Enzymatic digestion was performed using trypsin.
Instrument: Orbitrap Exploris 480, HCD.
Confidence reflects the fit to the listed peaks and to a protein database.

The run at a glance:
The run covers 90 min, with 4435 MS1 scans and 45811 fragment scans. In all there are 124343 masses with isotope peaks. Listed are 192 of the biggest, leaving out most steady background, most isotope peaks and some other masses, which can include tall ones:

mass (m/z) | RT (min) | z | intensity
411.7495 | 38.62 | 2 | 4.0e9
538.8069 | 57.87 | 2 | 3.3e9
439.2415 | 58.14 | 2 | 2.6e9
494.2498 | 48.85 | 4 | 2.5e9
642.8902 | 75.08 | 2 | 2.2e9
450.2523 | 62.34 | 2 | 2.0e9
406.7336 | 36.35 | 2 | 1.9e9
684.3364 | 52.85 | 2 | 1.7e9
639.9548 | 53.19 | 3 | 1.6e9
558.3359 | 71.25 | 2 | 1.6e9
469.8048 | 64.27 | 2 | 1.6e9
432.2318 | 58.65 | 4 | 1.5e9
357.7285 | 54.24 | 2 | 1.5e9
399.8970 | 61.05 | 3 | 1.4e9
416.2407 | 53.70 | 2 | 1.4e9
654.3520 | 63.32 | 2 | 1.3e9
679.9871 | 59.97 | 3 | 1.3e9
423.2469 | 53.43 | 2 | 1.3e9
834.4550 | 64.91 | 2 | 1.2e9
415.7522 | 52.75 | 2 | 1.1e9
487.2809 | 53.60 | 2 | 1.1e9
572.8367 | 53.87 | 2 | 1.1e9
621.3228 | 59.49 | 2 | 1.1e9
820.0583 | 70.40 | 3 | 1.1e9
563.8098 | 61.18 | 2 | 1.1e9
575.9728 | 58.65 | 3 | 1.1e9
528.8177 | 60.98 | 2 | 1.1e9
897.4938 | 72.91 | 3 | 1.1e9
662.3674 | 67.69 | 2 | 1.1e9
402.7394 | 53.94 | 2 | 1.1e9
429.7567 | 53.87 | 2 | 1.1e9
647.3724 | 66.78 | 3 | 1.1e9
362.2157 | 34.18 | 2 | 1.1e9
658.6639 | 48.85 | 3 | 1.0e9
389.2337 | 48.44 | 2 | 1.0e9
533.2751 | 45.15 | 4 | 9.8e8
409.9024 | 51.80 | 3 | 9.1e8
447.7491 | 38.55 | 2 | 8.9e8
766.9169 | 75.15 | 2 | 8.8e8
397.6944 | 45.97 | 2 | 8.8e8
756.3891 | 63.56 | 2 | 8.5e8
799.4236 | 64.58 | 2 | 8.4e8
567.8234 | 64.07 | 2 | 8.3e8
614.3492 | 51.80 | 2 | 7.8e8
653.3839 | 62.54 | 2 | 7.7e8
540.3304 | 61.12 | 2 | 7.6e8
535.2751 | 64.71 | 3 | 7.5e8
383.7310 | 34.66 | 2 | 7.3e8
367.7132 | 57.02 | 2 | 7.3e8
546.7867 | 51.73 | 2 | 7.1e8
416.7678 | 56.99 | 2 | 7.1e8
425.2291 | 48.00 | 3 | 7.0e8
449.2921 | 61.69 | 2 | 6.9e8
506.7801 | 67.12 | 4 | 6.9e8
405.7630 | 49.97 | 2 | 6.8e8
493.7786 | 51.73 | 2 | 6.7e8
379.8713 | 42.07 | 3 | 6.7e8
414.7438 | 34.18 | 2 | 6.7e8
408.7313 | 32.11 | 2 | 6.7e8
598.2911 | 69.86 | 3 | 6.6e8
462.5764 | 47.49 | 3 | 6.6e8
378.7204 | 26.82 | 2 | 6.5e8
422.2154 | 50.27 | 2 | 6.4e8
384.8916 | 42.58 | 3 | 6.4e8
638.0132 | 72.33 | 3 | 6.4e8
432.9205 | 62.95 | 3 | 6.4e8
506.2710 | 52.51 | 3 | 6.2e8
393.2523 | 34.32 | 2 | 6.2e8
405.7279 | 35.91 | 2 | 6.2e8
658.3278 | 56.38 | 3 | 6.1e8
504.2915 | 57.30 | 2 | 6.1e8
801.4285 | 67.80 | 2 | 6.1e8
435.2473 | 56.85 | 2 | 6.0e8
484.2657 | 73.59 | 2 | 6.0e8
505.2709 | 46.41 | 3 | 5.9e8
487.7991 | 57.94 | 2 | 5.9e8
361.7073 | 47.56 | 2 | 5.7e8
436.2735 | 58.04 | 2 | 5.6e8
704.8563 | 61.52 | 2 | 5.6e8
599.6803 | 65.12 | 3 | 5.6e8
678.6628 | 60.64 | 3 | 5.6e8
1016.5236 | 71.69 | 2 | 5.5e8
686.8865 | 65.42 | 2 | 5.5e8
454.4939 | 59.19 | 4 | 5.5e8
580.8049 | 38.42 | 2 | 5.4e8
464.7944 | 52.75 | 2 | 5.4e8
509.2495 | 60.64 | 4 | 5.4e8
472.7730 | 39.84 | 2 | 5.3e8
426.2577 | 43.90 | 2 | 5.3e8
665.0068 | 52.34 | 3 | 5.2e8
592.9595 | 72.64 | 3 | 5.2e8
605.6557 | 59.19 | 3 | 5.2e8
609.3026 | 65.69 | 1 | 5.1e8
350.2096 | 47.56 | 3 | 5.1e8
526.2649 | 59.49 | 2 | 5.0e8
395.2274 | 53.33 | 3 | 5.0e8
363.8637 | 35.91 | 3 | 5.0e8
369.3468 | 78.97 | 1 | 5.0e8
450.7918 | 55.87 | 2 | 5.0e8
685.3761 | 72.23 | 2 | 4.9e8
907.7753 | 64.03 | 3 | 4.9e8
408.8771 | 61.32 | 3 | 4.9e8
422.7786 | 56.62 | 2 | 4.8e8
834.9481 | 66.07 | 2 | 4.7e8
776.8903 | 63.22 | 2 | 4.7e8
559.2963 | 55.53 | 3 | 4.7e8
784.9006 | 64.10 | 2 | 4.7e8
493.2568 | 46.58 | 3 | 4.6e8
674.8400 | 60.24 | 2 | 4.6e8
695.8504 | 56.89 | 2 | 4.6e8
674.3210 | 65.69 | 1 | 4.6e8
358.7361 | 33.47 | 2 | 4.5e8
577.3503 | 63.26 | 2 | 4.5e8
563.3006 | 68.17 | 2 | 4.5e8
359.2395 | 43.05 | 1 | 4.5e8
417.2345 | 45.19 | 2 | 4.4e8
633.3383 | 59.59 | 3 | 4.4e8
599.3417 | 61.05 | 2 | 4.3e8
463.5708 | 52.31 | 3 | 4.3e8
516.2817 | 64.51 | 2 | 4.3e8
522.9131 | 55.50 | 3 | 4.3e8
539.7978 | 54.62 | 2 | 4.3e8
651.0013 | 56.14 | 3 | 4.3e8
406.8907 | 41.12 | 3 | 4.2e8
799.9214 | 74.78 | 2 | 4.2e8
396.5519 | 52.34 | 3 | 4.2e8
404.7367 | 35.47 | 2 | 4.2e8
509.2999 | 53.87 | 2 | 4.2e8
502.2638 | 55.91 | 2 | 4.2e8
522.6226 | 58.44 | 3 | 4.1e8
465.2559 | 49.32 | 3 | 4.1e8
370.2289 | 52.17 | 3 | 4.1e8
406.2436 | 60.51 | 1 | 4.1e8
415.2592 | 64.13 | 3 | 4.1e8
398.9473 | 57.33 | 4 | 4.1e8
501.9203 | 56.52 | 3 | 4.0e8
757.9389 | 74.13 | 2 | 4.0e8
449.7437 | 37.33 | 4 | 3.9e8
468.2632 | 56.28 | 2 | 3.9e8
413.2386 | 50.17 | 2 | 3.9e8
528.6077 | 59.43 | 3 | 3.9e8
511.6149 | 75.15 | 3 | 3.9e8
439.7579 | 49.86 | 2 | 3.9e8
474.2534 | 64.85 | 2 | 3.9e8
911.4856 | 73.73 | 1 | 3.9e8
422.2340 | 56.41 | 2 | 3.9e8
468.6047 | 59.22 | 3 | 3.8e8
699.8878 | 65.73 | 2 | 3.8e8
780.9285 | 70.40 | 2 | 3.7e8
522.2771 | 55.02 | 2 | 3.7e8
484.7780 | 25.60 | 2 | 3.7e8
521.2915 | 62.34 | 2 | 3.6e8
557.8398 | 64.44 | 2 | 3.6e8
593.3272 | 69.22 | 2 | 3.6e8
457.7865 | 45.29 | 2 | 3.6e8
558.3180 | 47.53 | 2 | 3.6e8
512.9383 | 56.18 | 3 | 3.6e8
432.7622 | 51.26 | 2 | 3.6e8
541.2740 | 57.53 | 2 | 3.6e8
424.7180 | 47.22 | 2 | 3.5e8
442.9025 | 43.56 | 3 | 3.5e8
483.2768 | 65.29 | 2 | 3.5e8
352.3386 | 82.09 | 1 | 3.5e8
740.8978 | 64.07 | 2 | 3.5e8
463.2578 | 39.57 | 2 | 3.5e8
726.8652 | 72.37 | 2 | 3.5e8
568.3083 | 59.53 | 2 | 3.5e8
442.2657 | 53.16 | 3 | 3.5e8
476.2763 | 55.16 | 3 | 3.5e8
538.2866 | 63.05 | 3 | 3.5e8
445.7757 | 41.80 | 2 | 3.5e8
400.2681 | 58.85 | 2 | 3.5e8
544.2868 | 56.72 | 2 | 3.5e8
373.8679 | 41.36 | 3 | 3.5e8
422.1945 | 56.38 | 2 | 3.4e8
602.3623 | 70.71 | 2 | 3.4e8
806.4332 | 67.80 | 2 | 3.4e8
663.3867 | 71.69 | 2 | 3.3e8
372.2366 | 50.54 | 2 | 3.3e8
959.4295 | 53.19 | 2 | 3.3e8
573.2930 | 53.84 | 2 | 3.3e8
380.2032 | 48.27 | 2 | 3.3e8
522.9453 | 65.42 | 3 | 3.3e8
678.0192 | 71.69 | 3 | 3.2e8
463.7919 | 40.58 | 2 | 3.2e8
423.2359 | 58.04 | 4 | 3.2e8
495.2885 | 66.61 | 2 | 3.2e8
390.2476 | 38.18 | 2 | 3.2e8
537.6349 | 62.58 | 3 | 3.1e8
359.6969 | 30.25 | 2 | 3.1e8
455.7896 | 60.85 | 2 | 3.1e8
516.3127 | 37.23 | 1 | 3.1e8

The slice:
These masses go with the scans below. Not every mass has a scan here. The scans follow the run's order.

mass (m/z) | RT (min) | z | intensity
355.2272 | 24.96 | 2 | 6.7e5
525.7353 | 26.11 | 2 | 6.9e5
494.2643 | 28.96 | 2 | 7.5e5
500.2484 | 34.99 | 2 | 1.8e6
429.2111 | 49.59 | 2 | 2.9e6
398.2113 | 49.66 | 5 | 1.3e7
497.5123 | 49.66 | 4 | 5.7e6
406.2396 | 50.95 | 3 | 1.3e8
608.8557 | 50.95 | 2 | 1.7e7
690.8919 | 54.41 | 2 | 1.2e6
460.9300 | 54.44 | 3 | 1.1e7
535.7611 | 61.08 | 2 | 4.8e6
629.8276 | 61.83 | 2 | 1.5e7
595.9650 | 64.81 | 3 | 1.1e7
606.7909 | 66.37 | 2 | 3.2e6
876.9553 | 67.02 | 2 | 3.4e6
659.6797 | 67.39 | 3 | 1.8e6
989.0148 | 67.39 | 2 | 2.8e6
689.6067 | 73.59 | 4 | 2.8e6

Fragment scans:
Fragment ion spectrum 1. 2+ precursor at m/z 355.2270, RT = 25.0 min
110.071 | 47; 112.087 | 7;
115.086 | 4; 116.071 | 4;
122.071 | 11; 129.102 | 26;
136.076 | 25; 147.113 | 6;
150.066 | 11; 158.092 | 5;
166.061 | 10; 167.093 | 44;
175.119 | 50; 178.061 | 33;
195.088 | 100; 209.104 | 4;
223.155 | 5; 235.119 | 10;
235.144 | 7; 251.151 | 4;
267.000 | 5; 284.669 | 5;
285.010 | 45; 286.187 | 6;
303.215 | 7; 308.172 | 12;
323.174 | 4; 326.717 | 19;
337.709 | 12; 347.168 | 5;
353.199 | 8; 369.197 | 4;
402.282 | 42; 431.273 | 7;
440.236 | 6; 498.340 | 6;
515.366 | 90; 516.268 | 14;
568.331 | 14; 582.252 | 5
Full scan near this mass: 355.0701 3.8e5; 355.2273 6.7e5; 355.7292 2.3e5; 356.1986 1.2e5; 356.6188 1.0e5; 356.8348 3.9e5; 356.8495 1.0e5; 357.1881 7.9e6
Candidates, best first: unknown

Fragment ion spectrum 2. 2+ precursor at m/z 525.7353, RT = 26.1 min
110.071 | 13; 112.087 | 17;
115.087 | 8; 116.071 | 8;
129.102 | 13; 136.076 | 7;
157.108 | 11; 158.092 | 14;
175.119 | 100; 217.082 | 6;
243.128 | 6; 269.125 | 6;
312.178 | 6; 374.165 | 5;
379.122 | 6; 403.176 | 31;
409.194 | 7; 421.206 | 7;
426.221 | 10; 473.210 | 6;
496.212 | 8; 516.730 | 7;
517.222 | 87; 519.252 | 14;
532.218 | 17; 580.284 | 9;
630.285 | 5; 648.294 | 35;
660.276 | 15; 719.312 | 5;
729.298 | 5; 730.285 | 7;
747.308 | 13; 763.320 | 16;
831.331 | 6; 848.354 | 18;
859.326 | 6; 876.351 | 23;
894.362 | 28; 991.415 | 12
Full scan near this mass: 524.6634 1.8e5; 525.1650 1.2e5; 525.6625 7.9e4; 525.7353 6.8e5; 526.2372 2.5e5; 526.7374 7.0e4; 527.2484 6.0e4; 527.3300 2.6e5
Candidates, best first:
  RMDEQSER - 0.99
Annotated peaks:
y1+: 175.119
precursor-NH3++: 517.222
y5+: 648.294
b3+: 403.176
y7+: 894.362
b7+: 876.351
a7+: 848.354
b4+: 532.218
imm R-NH3: 112.087
y6+: 763.320
b5+: 660.276
y1-NH3+: 158.092
y4+: 519.252
b6+: 747.308
y1-H2O+: 157.108
precursor-H2O++: 516.730
b6-NH3+: 730.285
b7-NH3+: 859.326
int SE: 217.082
y5-H2O+: 630.285
b6-H2O+: 729.298
a6+: 719.312

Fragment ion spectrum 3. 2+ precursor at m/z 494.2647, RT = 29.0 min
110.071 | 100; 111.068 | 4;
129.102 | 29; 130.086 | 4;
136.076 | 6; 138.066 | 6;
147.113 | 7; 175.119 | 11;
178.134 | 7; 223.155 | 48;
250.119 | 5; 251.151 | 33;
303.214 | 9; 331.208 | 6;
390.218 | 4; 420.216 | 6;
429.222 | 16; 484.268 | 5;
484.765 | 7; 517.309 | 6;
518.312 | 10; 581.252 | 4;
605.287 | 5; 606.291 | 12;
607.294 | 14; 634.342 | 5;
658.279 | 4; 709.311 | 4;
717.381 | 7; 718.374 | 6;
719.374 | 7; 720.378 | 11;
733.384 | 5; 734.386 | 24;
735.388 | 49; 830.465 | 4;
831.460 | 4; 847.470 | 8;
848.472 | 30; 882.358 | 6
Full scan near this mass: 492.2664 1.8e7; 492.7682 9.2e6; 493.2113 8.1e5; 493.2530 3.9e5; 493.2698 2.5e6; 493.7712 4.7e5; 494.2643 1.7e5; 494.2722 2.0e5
Candidates, best first:
  GAAAVEDARK - 0.50
  anything else - 0.50
Annotated peaks:
y1-H2O+: 129.102
y2+: 303.214
y6+: 717.381
y1+: 147.113
y1-NH3+: 130.086

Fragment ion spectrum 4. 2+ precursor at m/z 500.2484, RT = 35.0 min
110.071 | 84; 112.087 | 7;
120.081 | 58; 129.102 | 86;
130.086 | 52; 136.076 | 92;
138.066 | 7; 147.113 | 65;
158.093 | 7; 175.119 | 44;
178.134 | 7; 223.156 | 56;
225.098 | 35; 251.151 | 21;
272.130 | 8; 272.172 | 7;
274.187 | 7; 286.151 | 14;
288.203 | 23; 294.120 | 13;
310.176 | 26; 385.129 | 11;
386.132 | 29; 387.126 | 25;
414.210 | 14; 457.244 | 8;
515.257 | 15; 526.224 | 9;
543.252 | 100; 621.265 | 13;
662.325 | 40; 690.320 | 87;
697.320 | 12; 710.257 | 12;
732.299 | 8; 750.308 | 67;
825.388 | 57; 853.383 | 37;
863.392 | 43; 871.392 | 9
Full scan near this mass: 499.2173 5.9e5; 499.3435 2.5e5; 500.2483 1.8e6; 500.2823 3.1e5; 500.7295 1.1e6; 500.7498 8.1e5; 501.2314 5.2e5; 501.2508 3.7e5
Candidates, best first:
  REQEFYK - 0.98
Annotated peaks:
b4+: 543.252
imm Y: 136.076
b5+: 690.320
y1-H2O+: 129.102
y1+: 147.113
imm F: 120.081
a6+: 825.388
y1-NH3+: 130.086
a5+: 662.325
b6+: 853.383
y2+: 310.176
a4+: 515.257
b3+: 414.210
b2+: 286.151
y5-NH3+: 697.320
b4-NH3+: 526.224
b4++: 272.130
y3+: 457.244
imm R-NH3: 112.087

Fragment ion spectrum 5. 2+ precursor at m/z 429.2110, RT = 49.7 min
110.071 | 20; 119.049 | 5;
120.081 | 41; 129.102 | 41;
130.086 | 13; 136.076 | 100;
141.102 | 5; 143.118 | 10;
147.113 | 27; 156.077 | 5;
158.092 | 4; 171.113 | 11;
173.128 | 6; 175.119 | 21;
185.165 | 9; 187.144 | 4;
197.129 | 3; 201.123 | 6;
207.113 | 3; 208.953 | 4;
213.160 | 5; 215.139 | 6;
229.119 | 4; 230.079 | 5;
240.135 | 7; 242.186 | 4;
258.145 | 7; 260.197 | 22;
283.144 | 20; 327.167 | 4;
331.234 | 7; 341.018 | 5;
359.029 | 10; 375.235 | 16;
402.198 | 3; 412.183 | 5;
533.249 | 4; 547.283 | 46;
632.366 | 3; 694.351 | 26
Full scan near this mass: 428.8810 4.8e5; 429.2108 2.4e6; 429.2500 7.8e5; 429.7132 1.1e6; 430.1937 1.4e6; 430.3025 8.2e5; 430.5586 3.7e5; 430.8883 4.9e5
Candidates, best first:
  YFGDSLR - 0.95
Annotated peaks:
imm Y: 136.076
y5+: 547.283
imm F: 120.081
y6+: 694.351
y1+: 175.119
a2+: 283.144
y3+: 375.235
int SL: 201.123
int SL-CO: 173.128
y1-NH3+: 158.092

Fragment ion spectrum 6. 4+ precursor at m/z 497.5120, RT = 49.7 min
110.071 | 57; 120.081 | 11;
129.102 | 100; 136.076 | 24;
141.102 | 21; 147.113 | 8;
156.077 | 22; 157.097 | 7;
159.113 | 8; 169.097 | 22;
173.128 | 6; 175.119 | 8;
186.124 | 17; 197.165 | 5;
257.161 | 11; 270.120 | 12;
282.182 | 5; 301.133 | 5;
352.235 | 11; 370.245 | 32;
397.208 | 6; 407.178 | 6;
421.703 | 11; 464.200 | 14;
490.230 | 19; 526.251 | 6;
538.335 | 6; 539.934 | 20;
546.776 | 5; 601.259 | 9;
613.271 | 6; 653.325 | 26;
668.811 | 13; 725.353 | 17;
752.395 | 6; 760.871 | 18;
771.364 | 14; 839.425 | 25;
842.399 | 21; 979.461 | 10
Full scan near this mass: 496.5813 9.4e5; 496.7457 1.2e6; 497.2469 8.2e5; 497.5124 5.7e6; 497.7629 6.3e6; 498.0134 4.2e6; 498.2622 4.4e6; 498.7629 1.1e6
Candidates, best first:
  AGKLPALDEIHAGLHGHGGH - 0.99
Annotated peaks:
imm H: 110.071
b4+: 370.245
y1+: 156.077
int PA: 169.097
y9+: 842.399
int PA-CO: 141.102
y16+++: 539.934
y10++: 490.230
y15++: 760.871
int GK: 186.124
y14++: 725.353
y5+: 464.200
y8+: 771.364
y13++: 668.811
y3+: 270.120
y9++: 421.703
b4-H2O+: 352.235
b3+: 257.161
b3-H2O++: 120.081
y10+: 979.461
y6+: 601.259
b6+: 538.335
y4+: 407.178
int PALD: 397.208
int PALDE: 526.251
y11++: 546.776
y6++: 301.133
int LPA: 282.182

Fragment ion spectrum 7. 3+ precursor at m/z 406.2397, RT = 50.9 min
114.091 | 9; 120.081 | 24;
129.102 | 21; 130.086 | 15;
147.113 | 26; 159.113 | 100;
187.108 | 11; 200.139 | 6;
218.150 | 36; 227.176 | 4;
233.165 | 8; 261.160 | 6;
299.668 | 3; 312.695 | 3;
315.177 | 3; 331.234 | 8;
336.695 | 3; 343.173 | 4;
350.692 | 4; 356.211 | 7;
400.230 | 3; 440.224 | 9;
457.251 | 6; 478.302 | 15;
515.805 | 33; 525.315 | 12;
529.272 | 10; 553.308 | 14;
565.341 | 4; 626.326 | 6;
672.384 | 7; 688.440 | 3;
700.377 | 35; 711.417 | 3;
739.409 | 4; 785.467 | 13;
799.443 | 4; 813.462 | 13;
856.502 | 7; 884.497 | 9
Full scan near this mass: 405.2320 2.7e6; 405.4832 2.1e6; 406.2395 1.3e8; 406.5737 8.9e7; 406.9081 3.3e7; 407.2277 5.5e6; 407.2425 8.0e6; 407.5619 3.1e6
Candidates, best first:
  SVGREPIFIAK - 0.99
Annotated peaks:
a2+: 159.113
y2+: 218.150
y9++: 515.805
y1+: 147.113
imm F: 120.081
y1-H2O+: 129.102
y4+: 478.302
y1-NH3+: 130.086
b2+: 187.108
b5+: 529.272
int GREP: 440.224
int IF-CO: 233.165
y3+: 331.234
b6+: 626.326
y2-H2O+: 200.139
int IF: 261.160
int GRE: 343.173
y10++: 565.341
b7+: 739.409
a7+: 711.417
b4+: 400.230
y6+: 688.440

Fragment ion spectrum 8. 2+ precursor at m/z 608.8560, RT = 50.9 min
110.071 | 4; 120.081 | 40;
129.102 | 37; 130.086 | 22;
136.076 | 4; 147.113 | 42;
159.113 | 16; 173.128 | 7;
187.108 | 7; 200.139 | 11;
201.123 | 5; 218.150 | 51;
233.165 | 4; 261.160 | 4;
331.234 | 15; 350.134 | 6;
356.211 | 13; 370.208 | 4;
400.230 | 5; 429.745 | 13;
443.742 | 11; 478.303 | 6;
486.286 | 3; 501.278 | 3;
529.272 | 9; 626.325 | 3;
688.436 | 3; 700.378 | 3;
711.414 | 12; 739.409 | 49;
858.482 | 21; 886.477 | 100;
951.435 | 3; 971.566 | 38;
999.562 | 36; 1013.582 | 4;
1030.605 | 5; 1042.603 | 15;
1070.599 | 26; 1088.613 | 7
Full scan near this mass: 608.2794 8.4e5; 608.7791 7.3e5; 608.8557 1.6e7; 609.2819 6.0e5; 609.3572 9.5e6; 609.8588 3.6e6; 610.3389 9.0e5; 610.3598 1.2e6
The same neutral mass as scan 7, at another charge and at about the same time. Recurring here: that scan's b5+, b6+, b7+, y1+, y2+, y3+, y4+ and y6+.
Candidates, best first:
  SVGREPIFIAK - 0.99
Annotated peaks:
b8+: 886.477
y2+: 218.150
b7+: 739.409
y1+: 147.113
imm F: 120.081
a9+: 971.566
y1-H2O+: 129.102
b9+: 999.562
b10+: 1070.599
y1-NH3+: 130.086
a8+: 858.482
a2+: 159.113
y3+: 331.234
a10+: 1042.603
a7+: 711.414
y2-H2O+: 200.139
b8++: 443.742
b5+: 529.272
b2+: 187.108
y4+: 478.303
b4+: 400.230
y2-NH3+: 201.123
y9+: 1030.605
b7++: 370.208
int IF: 261.160
y9-NH3+: 1013.582
int IF-CO: 233.165
b6+: 626.325
y6+: 688.436
a5+: 501.278

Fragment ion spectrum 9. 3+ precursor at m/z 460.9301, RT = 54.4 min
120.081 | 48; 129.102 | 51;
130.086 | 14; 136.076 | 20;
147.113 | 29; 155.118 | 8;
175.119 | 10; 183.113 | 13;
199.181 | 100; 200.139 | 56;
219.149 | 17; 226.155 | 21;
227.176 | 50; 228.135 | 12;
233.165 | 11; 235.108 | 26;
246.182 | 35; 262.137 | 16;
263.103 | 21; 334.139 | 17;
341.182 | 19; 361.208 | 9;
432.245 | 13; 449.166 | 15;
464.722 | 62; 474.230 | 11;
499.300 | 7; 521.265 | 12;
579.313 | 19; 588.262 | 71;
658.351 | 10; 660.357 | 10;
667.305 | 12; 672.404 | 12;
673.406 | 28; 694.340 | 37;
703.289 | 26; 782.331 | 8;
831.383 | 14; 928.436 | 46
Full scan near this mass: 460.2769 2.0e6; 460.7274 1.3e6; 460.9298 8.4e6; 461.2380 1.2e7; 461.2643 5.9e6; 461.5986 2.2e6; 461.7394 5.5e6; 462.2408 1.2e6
Candidates, best first:
  ILLLPKDPNDDK - 0.99
Annotated peaks:
a2+: 199.181
y5+: 588.262
y8++: 464.722
y1-H2O+: 129.102
b2+: 227.176
y8+: 928.436
y1+: 147.113
y6+: 703.289
int PK: 226.155
int PKD: 341.182
y2+: 262.137
y7+: 831.383
y1-NH3+: 130.086
y9++: 521.265
int PKDPND: 667.305

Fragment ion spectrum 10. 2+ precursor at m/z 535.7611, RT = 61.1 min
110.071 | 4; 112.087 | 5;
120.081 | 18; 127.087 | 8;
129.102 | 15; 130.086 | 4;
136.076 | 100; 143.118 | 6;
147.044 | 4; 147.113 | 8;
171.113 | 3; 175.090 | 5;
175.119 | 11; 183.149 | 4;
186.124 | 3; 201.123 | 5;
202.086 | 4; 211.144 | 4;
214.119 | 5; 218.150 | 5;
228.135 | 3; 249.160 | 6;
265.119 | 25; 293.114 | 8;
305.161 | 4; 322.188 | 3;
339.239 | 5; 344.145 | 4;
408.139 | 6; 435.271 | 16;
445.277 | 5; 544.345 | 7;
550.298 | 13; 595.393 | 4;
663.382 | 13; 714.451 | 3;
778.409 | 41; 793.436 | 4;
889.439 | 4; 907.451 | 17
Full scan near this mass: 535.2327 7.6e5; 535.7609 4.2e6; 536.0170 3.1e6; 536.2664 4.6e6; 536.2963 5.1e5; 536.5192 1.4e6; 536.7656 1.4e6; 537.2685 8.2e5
Candidates, best first:
  YEDIDLFR - 0.99
Annotated peaks:
imm Y: 136.076
y6+: 778.409
a2+: 265.119
imm F: 120.081
y7+: 907.451
y3+: 435.271
y5+: 663.382
y4+: 550.298
y1+: 175.119
b2+: 293.114
b3+: 408.139
imm R-NH3: 112.087
y7-H2O+: 889.439
int DID: 344.145
y2-NH3+: 305.161
y2+: 322.188

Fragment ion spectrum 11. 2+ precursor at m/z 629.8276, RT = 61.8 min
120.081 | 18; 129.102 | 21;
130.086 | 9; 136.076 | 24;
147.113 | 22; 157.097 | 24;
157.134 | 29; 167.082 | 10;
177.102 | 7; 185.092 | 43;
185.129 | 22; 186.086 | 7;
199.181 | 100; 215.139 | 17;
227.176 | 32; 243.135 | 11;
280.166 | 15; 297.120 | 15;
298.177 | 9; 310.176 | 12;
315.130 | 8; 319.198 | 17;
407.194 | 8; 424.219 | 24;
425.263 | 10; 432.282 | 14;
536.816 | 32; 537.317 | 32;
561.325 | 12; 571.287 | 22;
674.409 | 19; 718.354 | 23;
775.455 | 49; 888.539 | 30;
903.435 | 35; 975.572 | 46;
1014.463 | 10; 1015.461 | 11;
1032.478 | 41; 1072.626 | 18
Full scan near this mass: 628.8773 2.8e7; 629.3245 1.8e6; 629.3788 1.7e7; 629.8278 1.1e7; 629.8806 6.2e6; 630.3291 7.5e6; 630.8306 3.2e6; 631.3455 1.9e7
Candidates, best first:
  LLEGQFFNYK - 0.99
Annotated peaks:
a2+: 199.181
y8+: 1032.478
y7+: 903.435
b2+: 227.176
y3+: 424.219
imm Y: 136.076
y5+: 718.354
y4+: 571.287
y1+: 147.113
y1-H2O+: 129.102
imm F: 120.081
int LE-CO: 215.139
int EGQ-H2O: 297.120
y2+: 310.176
y8-NH3+: 1015.461
int LE: 243.135
y8-H2O+: 1014.463
y1-NH3+: 130.086
y3-NH3+: 407.194
int EGQ: 315.130
int GQ: 186.086
Probably mixed in: IAPSITLEITAK, 2+, precursor 628.88. Ions: b2+ 185.129, y3+ 319.198, y4+ 432.282, y5+ 561.325, y6+ 674.409, y7+ 775.455, y8+ 888.539, y9+ 975.572, y10+ 1072.626

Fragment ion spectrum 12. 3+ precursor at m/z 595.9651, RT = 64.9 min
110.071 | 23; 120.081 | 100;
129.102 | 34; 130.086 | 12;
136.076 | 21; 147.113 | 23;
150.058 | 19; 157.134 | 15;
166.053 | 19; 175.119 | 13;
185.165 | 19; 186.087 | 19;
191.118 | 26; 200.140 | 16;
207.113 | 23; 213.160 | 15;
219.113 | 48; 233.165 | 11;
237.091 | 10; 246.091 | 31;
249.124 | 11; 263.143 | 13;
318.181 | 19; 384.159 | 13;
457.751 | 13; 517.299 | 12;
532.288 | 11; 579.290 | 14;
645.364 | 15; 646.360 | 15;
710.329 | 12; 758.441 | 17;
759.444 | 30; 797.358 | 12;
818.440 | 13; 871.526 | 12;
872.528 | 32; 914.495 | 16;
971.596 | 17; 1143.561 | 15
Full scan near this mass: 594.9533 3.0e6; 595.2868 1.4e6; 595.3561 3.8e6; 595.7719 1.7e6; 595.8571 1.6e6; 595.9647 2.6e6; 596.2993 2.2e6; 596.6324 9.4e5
Candidates, best first:
  MNIGQVMETHLGWAAK - 0.90
Annotated peaks:
y1-H2O+: 129.102
b2+: 246.091
imm H: 110.071
y1+: 147.113
y2-H2O+: 200.140
y10+: 1143.561
y1-NH3+: 130.086
y5+: 532.288

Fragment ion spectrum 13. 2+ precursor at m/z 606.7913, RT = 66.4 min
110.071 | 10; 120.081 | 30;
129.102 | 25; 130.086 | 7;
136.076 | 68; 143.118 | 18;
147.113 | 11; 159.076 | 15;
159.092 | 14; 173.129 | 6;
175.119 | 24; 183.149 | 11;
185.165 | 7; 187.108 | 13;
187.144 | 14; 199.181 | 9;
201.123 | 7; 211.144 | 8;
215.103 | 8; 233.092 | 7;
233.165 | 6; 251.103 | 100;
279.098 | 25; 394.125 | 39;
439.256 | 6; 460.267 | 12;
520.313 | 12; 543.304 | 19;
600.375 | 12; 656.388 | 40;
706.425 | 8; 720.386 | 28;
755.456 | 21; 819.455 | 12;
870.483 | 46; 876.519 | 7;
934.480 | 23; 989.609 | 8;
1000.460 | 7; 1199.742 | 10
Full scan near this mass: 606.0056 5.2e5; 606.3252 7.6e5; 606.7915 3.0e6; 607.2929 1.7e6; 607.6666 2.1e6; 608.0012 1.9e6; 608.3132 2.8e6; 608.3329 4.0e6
Candidates, best first:
  DYDVIM(+15.99)WVR - 0.99
Annotated peaks:
a2+: 251.103
imm Y: 136.076
y7-CH4SO+: 870.483
y5-CH4SO+: 656.388
b3+: 394.125
y5+: 720.386
b2+: 279.098
y1+: 175.119
y7+: 934.480
y6-CH4SO+: 755.456
y4-CH4SO+: 543.304
imm W: 159.092
int DV-CO: 187.108
y6+: 819.455
y3+: 460.267
int DV: 215.103

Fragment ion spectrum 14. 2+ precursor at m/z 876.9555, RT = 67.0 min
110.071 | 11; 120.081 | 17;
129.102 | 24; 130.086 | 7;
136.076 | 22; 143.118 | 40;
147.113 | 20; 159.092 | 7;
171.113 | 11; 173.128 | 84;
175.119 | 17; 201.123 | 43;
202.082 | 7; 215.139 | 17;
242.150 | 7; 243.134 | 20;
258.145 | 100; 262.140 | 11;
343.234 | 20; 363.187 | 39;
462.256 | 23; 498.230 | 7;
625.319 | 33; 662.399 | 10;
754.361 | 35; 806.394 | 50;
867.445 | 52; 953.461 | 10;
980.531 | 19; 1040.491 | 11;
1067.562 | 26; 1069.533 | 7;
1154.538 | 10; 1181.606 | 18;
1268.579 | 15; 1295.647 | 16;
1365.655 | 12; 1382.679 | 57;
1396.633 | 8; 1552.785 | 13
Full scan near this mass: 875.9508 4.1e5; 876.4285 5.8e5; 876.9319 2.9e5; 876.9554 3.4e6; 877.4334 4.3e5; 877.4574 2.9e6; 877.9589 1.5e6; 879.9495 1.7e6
Candidates, best first:
  SIGISNNSIIEYVTDK - 0.99
Annotated peaks:
b3+: 258.145
a2+: 173.128
y12+: 1382.679
y7+: 867.445
b2+: 201.123
int IG-CO: 143.118
y3+: 363.187
y6+: 754.361
y5+: 625.319
y9+: 1067.562
y1-H2O+: 129.102
y4+: 462.256
imm Y: 136.076
int IE: 243.134
y1+: 147.113
y8+: 980.531
y10+: 1181.606
int IE-CO: 215.139
y11+: 1295.647
y14+: 1552.785
y12-NH3+: 1365.655
y2+: 262.140
int IG: 171.113
int SN: 202.082
y1-NH3+: 130.086

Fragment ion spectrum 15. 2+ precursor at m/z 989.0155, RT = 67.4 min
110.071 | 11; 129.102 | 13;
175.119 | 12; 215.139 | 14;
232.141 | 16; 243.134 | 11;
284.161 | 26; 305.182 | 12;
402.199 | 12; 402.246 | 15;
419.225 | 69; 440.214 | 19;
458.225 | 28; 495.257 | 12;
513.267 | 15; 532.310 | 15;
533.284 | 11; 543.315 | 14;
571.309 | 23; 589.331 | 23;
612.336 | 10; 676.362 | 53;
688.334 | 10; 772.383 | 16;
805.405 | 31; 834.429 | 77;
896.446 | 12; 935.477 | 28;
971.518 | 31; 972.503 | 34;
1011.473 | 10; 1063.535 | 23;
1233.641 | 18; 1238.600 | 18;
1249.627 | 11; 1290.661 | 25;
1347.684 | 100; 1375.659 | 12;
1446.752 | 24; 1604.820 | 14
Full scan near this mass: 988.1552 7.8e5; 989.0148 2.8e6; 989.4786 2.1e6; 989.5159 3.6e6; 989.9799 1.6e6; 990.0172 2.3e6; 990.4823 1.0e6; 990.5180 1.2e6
Candidates, best first:
  STLAGTVGGGLQTPGFMGIGR - 0.99
Annotated peaks:
y14+: 1347.684
y8+: 834.429
y9+: 935.477
b3-H2O+: 284.161
y13+: 1290.661
y15+: 1446.752
y10+: 1063.535
y12+: 1233.641
y2+: 232.141
b6-H2O+: 513.267
y4+: 402.246
y17+: 1604.820
int TL: 215.139
y1+: 175.119
y5+: 533.284
b7-H2O+: 612.336

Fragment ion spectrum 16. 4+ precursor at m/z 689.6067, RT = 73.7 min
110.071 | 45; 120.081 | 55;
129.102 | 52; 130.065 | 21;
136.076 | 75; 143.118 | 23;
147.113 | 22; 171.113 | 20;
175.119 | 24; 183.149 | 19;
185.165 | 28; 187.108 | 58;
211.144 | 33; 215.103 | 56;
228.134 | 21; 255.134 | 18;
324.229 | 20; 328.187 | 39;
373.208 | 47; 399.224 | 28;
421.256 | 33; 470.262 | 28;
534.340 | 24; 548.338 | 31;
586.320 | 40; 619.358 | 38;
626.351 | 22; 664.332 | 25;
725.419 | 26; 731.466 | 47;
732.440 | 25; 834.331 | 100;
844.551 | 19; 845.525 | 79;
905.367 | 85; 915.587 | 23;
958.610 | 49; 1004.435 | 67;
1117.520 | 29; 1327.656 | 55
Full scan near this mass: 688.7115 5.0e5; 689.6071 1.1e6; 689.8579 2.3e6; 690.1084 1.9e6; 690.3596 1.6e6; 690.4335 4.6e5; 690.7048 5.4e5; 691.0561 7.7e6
Candidates, best first: no reliable match

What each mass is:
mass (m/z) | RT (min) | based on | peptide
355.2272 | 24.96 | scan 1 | unassigned
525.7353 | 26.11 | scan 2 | RMDEQSER
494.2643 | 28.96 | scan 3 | GAAAVEDARK (uncertain)
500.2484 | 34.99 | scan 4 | REQEFYK
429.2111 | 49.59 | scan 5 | YFGDSLR
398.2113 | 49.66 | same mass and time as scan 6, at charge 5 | AGKLPALDEIHAGLHGHGGH
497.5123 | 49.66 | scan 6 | AGKLPALDEIHAGLHGHGGH
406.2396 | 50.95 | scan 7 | SVGREPIFIAK
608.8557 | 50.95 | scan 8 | SVGREPIFIAK
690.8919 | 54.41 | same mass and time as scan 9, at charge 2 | ILLLPKDPNDDK
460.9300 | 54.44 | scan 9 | ILLLPKDPNDDK
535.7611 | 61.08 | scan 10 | YEDIDLFR
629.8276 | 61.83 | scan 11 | LLEGQFFNYK
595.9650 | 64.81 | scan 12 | MNIGQVMETHLGWAAK
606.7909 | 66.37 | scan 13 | DYDVIM(+15.99)WVR
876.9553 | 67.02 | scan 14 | SIGISNNSIIEYVTDK
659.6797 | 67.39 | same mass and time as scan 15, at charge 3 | STLAGTVGGGLQTPGFMGIGR
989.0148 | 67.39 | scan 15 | STLAGTVGGGLQTPGFMGIGR
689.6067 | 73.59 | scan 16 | unassigned